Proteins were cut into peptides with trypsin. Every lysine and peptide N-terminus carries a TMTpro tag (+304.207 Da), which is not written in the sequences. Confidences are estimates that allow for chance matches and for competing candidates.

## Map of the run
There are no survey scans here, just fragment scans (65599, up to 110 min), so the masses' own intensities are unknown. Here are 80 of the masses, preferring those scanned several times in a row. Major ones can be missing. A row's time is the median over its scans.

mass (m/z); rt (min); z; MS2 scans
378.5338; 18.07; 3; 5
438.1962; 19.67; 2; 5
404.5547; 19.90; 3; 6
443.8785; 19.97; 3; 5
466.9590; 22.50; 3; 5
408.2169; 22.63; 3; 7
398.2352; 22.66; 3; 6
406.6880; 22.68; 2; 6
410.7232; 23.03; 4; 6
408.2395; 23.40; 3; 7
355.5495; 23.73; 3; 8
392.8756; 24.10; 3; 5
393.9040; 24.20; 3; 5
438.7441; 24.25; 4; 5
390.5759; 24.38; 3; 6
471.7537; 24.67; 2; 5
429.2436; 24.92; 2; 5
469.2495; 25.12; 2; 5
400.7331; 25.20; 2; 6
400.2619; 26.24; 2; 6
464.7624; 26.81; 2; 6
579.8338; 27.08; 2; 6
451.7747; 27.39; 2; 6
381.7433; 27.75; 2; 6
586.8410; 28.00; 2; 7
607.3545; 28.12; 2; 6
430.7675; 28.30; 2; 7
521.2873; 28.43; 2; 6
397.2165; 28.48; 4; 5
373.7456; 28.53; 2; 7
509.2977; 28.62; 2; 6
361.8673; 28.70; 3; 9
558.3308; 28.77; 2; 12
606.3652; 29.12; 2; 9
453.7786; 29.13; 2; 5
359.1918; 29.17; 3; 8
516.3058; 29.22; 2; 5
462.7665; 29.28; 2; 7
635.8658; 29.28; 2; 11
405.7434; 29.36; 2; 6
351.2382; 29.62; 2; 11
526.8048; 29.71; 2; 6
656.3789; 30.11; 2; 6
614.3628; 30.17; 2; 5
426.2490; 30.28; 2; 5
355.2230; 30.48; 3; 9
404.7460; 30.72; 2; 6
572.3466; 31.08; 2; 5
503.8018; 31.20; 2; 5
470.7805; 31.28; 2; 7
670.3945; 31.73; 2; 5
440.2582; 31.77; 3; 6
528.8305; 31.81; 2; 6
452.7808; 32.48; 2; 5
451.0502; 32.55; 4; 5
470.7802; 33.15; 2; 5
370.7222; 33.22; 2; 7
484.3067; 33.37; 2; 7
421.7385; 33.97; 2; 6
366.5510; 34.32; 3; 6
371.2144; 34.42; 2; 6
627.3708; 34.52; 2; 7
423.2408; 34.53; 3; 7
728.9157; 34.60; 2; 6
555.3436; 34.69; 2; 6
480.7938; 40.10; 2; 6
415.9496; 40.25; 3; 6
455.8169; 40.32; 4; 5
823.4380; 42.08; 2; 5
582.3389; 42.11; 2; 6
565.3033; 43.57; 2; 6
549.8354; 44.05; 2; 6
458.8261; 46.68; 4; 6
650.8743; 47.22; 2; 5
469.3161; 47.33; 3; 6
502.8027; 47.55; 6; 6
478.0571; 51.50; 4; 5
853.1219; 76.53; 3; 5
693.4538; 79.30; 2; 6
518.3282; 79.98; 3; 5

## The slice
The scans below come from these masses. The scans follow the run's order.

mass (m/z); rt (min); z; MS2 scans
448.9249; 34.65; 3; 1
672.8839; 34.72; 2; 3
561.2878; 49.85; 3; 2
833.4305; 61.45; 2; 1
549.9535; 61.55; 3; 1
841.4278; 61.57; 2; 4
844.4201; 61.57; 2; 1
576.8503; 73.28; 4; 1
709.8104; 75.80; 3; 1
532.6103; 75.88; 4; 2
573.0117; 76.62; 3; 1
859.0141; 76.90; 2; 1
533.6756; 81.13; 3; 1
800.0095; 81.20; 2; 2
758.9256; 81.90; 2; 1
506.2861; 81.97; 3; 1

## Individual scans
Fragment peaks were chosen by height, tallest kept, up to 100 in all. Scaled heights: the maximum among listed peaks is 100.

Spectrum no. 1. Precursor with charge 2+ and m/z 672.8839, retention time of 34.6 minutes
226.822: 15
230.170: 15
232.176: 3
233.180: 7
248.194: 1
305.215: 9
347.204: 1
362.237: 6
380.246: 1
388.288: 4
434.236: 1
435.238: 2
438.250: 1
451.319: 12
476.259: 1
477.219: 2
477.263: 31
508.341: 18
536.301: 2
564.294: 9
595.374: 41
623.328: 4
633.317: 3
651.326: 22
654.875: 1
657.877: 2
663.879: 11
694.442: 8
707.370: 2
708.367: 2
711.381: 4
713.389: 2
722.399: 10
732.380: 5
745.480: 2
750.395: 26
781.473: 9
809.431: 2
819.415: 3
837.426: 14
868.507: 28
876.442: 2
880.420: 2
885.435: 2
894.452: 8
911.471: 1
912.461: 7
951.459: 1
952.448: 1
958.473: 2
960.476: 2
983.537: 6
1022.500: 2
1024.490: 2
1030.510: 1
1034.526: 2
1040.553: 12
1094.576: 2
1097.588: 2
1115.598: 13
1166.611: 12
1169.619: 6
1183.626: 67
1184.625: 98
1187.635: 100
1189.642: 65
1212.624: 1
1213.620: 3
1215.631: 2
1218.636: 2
Best hit: GDSSVSGK (prob. 99%)
Explained peaks:
451.319,y1
508.341,y2
595.374,y3
694.442,y4
781.473,y5
868.507,y6
983.537,y7
362.237,b1
477.263,b2
564.294,b3
651.326,b4
750.395,b5
837.426,b6
894.452,b7
633.317,b4-H2O
732.380,b5-H2O
819.415,b6-H2O
876.442,b7-H2O
536.301,a3
623.328,a4
722.399,a5
809.431,a6
663.879,parent-H2O++
305.215,tag ion

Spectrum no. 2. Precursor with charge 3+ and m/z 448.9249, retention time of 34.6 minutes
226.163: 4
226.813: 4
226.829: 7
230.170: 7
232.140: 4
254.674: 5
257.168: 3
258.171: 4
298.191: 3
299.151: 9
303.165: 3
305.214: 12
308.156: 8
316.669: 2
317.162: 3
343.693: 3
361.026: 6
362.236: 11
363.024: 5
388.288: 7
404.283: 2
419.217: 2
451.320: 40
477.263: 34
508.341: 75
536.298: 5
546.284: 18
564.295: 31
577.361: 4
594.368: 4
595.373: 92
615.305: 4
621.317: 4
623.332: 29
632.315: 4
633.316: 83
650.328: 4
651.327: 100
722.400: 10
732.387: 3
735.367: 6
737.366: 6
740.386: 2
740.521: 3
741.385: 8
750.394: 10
Same neutral mass as scan 1, in a different charge state and at about the same time. Shared peaks include that scan's b1, b2, b3, b4, b5, y1, y2 and y3.
Best hit: GDSSVSGK (prob. 99%)
Explained peaks:
451.320,y1
226.163,y1++
508.341,y2
254.674,y2++
595.373,y3
298.191,y3++
362.236,b1
477.263,b2
564.295,b3
651.327,b4
750.394,b5
577.361,y3-H2O
546.284,b3-H2O
633.316,b4-H2O
732.387,b5-H2O
536.298,a3
623.332,a4
722.400,a5
305.214,tag ion

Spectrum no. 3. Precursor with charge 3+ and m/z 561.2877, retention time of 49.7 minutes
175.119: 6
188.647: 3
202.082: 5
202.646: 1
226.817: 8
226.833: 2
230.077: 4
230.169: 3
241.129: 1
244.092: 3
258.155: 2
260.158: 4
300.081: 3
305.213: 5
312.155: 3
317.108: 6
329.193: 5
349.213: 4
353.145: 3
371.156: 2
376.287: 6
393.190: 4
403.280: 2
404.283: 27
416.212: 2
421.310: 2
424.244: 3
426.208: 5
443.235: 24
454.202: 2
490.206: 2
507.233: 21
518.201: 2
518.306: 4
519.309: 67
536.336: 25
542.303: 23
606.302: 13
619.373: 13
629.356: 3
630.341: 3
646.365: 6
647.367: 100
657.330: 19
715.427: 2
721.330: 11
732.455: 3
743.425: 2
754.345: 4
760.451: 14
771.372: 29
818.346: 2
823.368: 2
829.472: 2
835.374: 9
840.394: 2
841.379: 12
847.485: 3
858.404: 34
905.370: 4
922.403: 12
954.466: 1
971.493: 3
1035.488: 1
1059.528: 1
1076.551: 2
Best hit: VDQLSNDVNAM(ox)R (prob. 99%)
Explained peaks:
175.119,y1
393.190,y3
507.233,y4
606.302,y5
721.330,y6
835.374,y7
922.403,y8
1035.488,y9
404.283,b1
519.309,b2
647.367,b3
760.451,b4
847.485,b5
1076.551,b7
258.155,y2-CH4SO
329.193,y3-CH4SO
443.235,y4-CH4SO
490.206,y4-NH3
542.303,y5-CH4SO
657.330,y6-CH4SO
771.372,y7-CH4SO
818.346,y7-NH3
858.404,y8-CH4SO
905.370,y8-NH3
971.493,y9-CH4SO
629.356,b3-H2O
630.341,b3-NH3
743.425,b4-NH3
829.472,b5-H2O
1059.528,b7-NH3
376.287,a1
619.373,a3
732.455,a4
202.082,int SN
230.077,int ND
244.092,int DQ
317.108,int SND
305.213,tag ion

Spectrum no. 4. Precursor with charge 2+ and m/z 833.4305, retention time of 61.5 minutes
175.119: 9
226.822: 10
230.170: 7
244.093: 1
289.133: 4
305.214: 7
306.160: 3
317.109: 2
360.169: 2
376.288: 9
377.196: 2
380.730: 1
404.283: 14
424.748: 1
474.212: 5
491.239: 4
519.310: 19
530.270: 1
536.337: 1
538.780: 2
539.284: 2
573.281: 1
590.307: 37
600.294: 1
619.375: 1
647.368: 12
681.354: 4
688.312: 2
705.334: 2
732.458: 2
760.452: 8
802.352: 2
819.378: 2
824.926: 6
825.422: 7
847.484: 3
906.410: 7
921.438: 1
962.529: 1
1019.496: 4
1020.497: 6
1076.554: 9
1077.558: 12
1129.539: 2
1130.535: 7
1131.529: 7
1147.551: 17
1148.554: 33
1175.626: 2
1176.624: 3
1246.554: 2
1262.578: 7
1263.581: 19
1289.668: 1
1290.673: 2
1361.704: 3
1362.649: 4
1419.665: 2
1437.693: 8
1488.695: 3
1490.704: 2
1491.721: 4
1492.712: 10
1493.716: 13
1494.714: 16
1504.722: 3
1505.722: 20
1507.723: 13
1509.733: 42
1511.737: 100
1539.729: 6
Relative to scan 3, this peptide measures about 15.99 Da lighter. The peaks in common include that scan's b1, b2, b3, b4, b5, b7 and y1. Shifted by that mass: scan 3's y3 to 377.196, y4 to 491.239, y5 to 590.307, y6 to 705.334, y7 to 819.378.
Best hit: VDQLSNDVNAMR (prob. 99%)
Explained peaks:
175.119,y1
306.160,y2
377.196,y3
491.239,y4
590.307,y5
705.334,y6
819.378,y7
906.410,y8
1019.496,y9
1147.551,y10
1262.578,y11
404.283,b1
519.310,b2
647.368,b3
760.452,b4
847.484,b5
1076.554,b7
1175.626,b8
1289.668,b9
289.133,y2-NH3
360.169,y3-NH3
474.212,y4-NH3
573.281,y5-NH3
688.312,y6-NH3
802.352,y7-NH3
1129.539,y10-H2O
1130.535,y10-NH3
376.288,a1
619.375,a3
732.458,a4
824.926,parent-NH3++
317.109,int SND
305.214,tag ion
825.422,parent-NH3++ M+1
1077.558,b7 M+1
1131.529,y10-NH3 M+1

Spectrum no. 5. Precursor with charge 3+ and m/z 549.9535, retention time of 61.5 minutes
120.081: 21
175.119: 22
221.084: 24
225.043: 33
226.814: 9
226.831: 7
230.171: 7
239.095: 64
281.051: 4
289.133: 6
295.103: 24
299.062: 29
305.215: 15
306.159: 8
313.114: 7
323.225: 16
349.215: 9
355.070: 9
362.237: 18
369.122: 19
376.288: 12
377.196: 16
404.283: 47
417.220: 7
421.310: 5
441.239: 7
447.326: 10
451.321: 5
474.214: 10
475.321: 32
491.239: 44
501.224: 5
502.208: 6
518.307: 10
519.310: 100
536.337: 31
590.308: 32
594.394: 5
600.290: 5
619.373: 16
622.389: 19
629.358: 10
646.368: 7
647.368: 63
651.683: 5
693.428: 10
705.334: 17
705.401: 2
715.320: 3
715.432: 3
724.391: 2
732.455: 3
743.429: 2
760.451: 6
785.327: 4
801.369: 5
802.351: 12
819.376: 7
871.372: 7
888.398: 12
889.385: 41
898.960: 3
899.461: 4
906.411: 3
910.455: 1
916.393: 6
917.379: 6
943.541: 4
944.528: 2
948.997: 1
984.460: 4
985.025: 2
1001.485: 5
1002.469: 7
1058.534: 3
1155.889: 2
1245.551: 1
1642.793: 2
Relative to scan 4, the neutral mass is about 18.01 Da lighter. Shared peaks include that scan's b4, y1, y2, y3, y4, y5, y6 and y7. Moved by the same mass: that scan's b7 to 1058.534, y8 to 888.398, y9 to 1001.485.
Best hit: VDQLS(-h2o)NDVNAMR (prob. 90%)
Explained peaks:
175.119,y1
306.159,y2
377.196,y3
491.239,y4
590.308,y5
705.334,y6
819.376,y7
888.398,y8
1001.485,y9
404.283,b1
519.310,b2
647.368,b3
760.451,b4
1058.534,b7
289.133,y2-NH3
474.214,y4-NH3
801.369,y7-H2O
802.351,y7-NH3
871.372,y8-NH3
984.460,y9-NH3
629.358,b3-H2O
743.429,b4-NH3
376.288,a1
619.373,a3
732.455,a4
305.215,tag ion

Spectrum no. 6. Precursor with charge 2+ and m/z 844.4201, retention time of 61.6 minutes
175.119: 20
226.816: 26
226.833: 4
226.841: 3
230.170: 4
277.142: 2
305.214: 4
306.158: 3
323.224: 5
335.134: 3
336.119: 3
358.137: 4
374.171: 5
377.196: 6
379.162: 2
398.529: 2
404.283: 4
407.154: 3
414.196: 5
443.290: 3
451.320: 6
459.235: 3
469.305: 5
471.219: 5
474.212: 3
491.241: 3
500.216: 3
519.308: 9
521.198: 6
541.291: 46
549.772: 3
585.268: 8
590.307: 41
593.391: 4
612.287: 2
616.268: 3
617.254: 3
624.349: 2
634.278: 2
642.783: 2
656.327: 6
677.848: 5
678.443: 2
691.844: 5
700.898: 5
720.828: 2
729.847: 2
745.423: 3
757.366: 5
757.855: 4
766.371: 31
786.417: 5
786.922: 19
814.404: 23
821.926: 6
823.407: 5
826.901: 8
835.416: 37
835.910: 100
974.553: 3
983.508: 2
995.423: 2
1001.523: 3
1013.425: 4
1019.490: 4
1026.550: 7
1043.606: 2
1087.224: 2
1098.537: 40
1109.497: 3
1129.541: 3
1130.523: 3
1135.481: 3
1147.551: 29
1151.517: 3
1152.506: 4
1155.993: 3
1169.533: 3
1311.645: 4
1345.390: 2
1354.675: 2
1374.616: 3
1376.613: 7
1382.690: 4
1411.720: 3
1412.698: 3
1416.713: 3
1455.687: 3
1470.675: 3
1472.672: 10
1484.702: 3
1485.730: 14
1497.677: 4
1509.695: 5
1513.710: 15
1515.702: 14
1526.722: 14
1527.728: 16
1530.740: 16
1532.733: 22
Against scan 4, this peptide measures about 21.98 Da heavier. Shared peaks include scan 4's b1, y1, y2, y3, y4, y5, y9 and y10. Shifted by that mass: scan 4's b2 to 541.291, b7 to 1098.537, b9 to 1311.645.
Best hit: VDQLSNDVNAMR, carrying a sodium ion in place of a proton (+21.982 Da) at an undetermined site (prob. 90%)
Explained peaks:
175.119,y1
306.158,y2
377.196,y3
491.241,y4
590.307,y5
1019.490,y9
1147.551,y10
642.783,y11++
404.283,b1
541.291,b2
983.508,b6
1098.537,b7
1311.645,b9
1382.690,b10
474.212,y4-NH3
1129.541,y10-H2O
1130.523,y10-NH3
835.416,parent-H2O++
835.910,parent-NH3++
379.162,int D(na)QL
305.214,tag ion

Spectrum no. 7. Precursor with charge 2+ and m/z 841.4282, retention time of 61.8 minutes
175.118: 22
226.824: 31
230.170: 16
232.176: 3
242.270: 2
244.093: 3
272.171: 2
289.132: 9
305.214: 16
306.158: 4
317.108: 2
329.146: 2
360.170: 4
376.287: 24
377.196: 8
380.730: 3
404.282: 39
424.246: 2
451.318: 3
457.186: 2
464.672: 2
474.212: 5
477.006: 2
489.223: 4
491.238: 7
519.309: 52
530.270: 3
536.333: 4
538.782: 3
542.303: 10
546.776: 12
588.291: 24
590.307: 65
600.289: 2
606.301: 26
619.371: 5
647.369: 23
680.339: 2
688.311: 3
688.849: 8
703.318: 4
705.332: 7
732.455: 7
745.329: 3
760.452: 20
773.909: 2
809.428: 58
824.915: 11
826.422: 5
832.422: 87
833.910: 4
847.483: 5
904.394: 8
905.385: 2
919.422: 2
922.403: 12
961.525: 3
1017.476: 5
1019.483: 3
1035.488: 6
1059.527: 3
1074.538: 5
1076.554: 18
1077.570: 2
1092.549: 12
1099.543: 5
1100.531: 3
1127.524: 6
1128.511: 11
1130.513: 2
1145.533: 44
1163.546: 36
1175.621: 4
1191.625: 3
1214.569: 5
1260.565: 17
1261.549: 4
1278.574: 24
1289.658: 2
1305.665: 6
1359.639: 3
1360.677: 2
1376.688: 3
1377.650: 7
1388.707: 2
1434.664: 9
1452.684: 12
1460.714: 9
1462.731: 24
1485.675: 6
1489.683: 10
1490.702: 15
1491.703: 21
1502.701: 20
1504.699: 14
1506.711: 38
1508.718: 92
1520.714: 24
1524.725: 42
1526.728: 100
The same neutral mass as scan 3, in a different charge state, but 12 min later. The peaks in common include that scan's b3, b4, b5, b7, y1, y5, y8 and y9.
Best hit: VDQLSNDVNAM(ox)R (prob. 99%)
Explained peaks:
175.118,y1
606.301,y5
922.403,y8
1035.488,y9
1163.546,y10
1278.574,y11
404.282,b1
519.309,b2
647.369,b3
760.452,b4
847.483,b5
961.525,b6
1076.554,b7
1175.621,b8
1289.658,b9
489.223,y4-H2O
542.303,y5-CH4SO
703.318,y6-H2O
904.394,y8-H2O
905.385,y8-NH3
1017.476,y9-H2O
1099.543,y10-CH4SO
1145.533,y10-H2O
1214.569,y11-CH4SO
1260.565,y11-H2O
1261.549,y11-NH3
1059.527,b7-NH3
1490.702,b11-NH3
376.287,a1
619.371,a3
732.455,a4
809.428,parent-CH4SO++
832.422,parent-H2O++
317.108,int SND
329.146,int NDV
305.214,tag ion
1491.703,b11-NH3 M+1

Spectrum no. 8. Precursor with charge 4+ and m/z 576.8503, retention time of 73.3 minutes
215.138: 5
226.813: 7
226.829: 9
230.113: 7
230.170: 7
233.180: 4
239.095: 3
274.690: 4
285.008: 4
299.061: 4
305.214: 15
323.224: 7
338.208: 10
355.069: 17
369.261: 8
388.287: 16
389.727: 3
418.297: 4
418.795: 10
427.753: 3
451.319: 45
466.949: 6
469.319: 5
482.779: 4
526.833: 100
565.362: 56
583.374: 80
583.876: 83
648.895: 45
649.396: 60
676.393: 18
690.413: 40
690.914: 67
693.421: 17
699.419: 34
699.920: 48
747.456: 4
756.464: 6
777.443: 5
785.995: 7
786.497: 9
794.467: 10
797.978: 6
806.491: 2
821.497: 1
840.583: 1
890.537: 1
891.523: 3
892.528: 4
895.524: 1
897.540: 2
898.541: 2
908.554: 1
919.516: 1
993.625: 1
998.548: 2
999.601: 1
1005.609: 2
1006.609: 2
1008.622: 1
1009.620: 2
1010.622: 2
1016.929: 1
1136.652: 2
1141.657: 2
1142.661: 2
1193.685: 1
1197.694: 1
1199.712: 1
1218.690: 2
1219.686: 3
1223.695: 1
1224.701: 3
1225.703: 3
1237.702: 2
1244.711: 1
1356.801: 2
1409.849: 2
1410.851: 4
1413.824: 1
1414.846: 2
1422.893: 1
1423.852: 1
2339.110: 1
Best hit: KVTDLMTLTQNK (prob. 99%)
Explained peaks:
451.319,y1
565.362,y2
693.421,y3
794.467,y4
369.261,b1++
418.795,b2++
469.319,b3++
526.833,b4++
583.374,b5++
648.895,b6++
699.419,b7++
806.491,b9++
676.393,y3-NH3
777.443,y4-NH3
690.413,b7-H2O++
797.978,b9-NH3++
215.138,int TL
230.113,int TQ
305.214,tag ion
583.876,b5++ M+1
649.396,b6++ M+1
699.920,b7++ M+1

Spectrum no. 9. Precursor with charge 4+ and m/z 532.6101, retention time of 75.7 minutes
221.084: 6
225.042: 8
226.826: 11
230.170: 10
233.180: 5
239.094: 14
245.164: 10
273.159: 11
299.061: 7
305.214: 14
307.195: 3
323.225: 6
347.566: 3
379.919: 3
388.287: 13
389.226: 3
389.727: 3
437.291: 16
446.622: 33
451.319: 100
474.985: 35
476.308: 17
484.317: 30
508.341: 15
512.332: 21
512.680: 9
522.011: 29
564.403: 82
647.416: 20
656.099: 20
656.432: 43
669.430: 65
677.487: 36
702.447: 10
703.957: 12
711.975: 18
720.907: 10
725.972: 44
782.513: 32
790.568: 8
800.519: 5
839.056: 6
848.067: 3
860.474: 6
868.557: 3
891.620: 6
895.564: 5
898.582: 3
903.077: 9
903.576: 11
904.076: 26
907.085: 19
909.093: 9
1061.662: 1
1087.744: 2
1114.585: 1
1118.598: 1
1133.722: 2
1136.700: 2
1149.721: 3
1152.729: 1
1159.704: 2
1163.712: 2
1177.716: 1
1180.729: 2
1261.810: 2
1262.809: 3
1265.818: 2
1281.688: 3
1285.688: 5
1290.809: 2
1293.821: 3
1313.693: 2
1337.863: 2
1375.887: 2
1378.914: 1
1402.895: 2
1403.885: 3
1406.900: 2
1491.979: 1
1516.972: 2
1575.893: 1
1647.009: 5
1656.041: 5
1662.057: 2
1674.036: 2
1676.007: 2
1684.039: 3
Best hit: RKFPVTILLK (prob. 99%)
Explained peaks:
451.319,y1
564.403,y2
677.487,y3
790.568,y4
891.620,y5
1087.744,y7
347.566,b3+++
379.919,b4+++
1337.863,b6
669.430,b6++
446.622,b6+++
725.972,b7++
484.317,b7+++
782.513,b8++
522.011,b8+++
839.056,b9++
512.332,b3-NH3++
305.214,tag ion

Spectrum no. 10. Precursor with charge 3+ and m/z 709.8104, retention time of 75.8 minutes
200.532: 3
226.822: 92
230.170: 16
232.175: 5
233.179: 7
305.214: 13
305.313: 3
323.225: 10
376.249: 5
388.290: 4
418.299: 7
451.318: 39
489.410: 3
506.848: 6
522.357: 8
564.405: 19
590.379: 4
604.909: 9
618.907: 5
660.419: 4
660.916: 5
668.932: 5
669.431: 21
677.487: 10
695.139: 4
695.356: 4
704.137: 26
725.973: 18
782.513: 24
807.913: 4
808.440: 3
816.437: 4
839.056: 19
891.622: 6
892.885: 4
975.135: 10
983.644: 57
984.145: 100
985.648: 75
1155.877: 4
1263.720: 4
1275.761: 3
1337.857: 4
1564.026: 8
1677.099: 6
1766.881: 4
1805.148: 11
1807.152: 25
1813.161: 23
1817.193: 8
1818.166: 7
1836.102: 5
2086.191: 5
Same neutral mass as scan 9, at another charge and at about the same time. Shared peaks include scan 9's b6++, b7++, b8++, b9++, y1, y2, y3 and y5.
Best hit: RKFPVTILLK (prob. 95%)
Explained peaks:
451.318,y1
564.405,y2
677.487,y3
891.622,y5
618.907,b5++
1337.857,b6
669.431,b6++
725.973,b7++
1564.026,b8
782.513,b8++
1677.099,b9
839.056,b9++
660.419,b6-H2O++
660.916,b6-NH3++
704.137,parent-NH3+++
305.214,tag ion

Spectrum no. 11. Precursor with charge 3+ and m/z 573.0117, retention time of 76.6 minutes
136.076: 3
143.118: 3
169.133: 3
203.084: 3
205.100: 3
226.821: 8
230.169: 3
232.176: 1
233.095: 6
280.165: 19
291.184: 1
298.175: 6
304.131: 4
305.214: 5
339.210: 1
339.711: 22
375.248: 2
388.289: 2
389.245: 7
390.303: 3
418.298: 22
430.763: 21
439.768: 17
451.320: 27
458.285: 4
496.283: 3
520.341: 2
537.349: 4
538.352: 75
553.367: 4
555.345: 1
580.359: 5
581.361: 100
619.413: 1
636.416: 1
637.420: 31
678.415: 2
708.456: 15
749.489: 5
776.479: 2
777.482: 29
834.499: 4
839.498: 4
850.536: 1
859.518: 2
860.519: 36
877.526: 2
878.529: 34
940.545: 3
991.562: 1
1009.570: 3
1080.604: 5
Best hit: LYPVTMAVSK (prob. 99%)
Explained peaks:
451.320,y1
538.352,y2
637.420,y3
708.456,y4
839.498,y5
940.545,y6
418.298,b1
581.361,b2
678.415,b3
777.482,b4
878.529,b5
1009.570,b6
1080.604,b7
520.341,y2-H2O
619.413,y3-H2O
860.519,b5-H2O
991.562,b6-H2O
390.303,a1
553.367,a2
749.489,a4
850.536,a5
203.084,int MA
205.100,int TM-CO
233.095,int TM
280.165,int PVT-H2O
298.175,int PVT
304.131,int TMA
136.076,imm. Y
305.214,tag ion

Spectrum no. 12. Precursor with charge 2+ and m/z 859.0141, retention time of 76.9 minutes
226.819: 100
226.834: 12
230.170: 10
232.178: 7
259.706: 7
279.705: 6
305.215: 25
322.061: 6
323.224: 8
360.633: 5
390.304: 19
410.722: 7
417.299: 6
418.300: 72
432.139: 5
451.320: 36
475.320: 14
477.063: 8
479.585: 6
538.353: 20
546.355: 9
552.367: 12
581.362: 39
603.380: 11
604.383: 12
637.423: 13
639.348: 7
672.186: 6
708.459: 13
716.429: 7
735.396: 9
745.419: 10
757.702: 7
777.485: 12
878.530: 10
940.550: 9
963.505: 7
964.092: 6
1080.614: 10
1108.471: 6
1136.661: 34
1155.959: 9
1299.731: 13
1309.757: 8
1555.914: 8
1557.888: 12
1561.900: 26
Same neutral mass as scan 11, in a different charge state and at about the same time. Shared peaks include scan 11's b4, b5, b7, y1, y2, y3, y4 and y6.
Best hit: LYPVTMAVSK (prob. 99%)
Explained peaks:
451.320,y1
538.353,y2
637.423,y3
708.459,y4
940.550,y6
1136.661,y8
1299.731,y9
418.300,b1
581.362,b2
777.485,b4
878.530,b5
1080.614,b7
390.304,a1
305.215,tag ion

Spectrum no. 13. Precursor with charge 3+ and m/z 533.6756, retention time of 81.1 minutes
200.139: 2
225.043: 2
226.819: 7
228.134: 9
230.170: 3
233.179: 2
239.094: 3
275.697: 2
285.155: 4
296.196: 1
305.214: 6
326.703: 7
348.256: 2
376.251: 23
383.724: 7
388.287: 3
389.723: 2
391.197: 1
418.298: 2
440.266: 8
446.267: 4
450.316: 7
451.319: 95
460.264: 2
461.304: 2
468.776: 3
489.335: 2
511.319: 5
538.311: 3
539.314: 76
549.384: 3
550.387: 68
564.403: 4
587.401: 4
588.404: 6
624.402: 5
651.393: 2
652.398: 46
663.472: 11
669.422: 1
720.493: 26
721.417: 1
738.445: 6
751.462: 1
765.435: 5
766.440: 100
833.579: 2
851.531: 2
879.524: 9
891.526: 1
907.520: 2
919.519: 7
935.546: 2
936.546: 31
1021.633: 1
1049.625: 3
Best hit: AYINLGLVK (prob. 99%)
Explained peaks:
451.319,y1
550.387,y2
275.697,y2++
663.472,y3
720.493,y4
833.579,y5
376.251,b1
539.314,b2
652.398,b3
766.440,b4
879.524,b5
936.546,b6
1049.625,b7
919.519,b6-NH3
348.256,a1
511.319,a2
624.402,a3
738.445,a4
851.531,a5
1021.633,a7
200.139,int IN-CO
228.134,int IN
285.155,int NLG
391.197,int YIN
305.214,tag ion

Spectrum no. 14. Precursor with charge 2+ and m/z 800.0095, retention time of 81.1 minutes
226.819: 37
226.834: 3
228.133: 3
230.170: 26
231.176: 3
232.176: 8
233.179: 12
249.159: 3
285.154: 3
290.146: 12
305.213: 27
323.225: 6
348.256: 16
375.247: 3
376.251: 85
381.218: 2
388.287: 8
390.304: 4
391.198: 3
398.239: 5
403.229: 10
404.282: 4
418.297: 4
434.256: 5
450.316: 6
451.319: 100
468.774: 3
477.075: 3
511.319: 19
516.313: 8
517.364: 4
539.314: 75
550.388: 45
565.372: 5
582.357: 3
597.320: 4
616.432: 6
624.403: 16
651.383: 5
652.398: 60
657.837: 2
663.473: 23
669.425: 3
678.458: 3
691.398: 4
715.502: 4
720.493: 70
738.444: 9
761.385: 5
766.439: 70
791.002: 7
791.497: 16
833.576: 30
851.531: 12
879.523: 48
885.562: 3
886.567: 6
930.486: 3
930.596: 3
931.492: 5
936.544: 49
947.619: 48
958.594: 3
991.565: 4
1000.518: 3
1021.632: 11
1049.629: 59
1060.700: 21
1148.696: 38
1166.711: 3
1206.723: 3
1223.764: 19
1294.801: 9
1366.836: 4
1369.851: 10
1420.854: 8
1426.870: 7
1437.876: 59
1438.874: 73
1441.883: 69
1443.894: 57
Same neutral mass as scan 13, at another charge and at about the same time. The peaks in common include that scan's b5, b6, b7, y1, y2, y3, y4 and y5.
Best hit: AYINLGLVK (prob. 99%)
Explained peaks:
451.319,y1
550.388,y2
663.473,y3
720.493,y4
833.576,y5
947.619,y6
1060.700,y7
1223.764,y8
376.251,b1
539.314,b2
652.398,b3
766.439,b4
879.523,b5
936.544,b6
1049.629,b7
1148.696,b8
930.596,y6-NH3
348.256,a1
511.319,a2
624.403,a3
738.444,a4
851.531,a5
1021.632,a7
791.002,parent-H2O++
791.497,parent-NH3++
228.133,int IN
285.154,int NLG
391.198,int YIN
398.239,int INLG
305.213,tag ion

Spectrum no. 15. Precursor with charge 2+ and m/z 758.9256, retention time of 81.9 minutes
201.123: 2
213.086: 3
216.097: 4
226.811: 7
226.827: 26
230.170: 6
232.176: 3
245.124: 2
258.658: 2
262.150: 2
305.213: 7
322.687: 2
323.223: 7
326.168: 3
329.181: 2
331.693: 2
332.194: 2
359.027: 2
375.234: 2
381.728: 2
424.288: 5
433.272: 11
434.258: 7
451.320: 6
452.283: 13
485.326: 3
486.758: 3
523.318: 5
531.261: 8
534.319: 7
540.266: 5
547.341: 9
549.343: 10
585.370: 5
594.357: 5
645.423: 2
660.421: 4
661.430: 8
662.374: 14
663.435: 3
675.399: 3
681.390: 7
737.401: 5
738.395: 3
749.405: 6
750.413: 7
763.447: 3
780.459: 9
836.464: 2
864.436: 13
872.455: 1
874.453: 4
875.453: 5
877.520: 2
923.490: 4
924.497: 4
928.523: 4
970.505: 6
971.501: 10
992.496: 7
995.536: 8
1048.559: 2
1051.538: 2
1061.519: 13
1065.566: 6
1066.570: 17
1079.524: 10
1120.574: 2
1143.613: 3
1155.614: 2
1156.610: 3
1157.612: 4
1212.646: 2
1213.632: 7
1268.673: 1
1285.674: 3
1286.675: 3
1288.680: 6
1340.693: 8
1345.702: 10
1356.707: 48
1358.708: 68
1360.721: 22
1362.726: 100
Best hit: FAASVFTNLSR (prob. 90%)
Explained peaks:
262.150,y2
375.234,y3
737.401,y6
836.464,y7
923.490,y8
1065.566,y10
452.283,b1
523.318,b2
594.357,b3
681.390,b4
780.459,b5
245.124,y2-NH3
424.288,a1
750.413,parent-NH3++
305.213,tag ion
924.497,y8 M+1

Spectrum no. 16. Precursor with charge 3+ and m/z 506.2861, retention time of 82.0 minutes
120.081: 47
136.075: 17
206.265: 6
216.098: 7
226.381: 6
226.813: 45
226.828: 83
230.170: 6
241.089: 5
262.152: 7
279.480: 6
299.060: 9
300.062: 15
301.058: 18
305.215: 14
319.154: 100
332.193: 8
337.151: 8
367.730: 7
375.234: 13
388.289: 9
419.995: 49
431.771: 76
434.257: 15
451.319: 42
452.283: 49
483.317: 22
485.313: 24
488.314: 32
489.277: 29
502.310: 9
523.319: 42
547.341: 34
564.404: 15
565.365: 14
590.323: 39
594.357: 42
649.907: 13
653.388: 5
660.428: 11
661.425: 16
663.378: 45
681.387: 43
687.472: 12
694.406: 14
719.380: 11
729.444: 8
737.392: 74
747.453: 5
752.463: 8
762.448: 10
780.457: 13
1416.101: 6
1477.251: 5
Same neutral mass as scan 15, in a different charge state and at about the same time. The peaks in common include that scan's b1, b2, b3, b4, b5, y2, y3 and y6.
Best hit: FAASVFTNLSR (prob. 99%)
Explained peaks:
262.152,y2
375.234,y3
489.277,y4
590.323,y5
737.392,y6
452.283,b1
523.319,b2
594.357,b3
681.387,b4
780.457,b5
719.380,y6-H2O
663.378,b4-H2O
762.448,b5-H2O
653.388,a4
752.463,a5
120.081,imm. F
305.215,tag ion

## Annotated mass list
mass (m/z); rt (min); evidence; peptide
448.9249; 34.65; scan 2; GDSSVSGK
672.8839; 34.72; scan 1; GDSSVSGK
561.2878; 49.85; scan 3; VDQLSNDVNAM(ox)R
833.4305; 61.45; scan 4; VDQLSNDVNAMR
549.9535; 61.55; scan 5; VDQLS(-h2o)NDVNAMR
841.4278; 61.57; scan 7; VDQLSNDVNAM(ox)R
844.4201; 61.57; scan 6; VDQLSNDVNAMR with a sodium ion in place of a proton (+21.982 Da); the site is not settled
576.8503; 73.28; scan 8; KVTDLMTLTQNK
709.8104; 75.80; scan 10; RKFPVTILLK
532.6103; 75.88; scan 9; RKFPVTILLK
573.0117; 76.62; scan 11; LYPVTMAVSK
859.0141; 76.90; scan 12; LYPVTMAVSK
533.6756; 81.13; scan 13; AYINLGLVK
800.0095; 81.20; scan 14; AYINLGLVK
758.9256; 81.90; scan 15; FAASVFTNLSR
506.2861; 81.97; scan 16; FAASVFTNLSR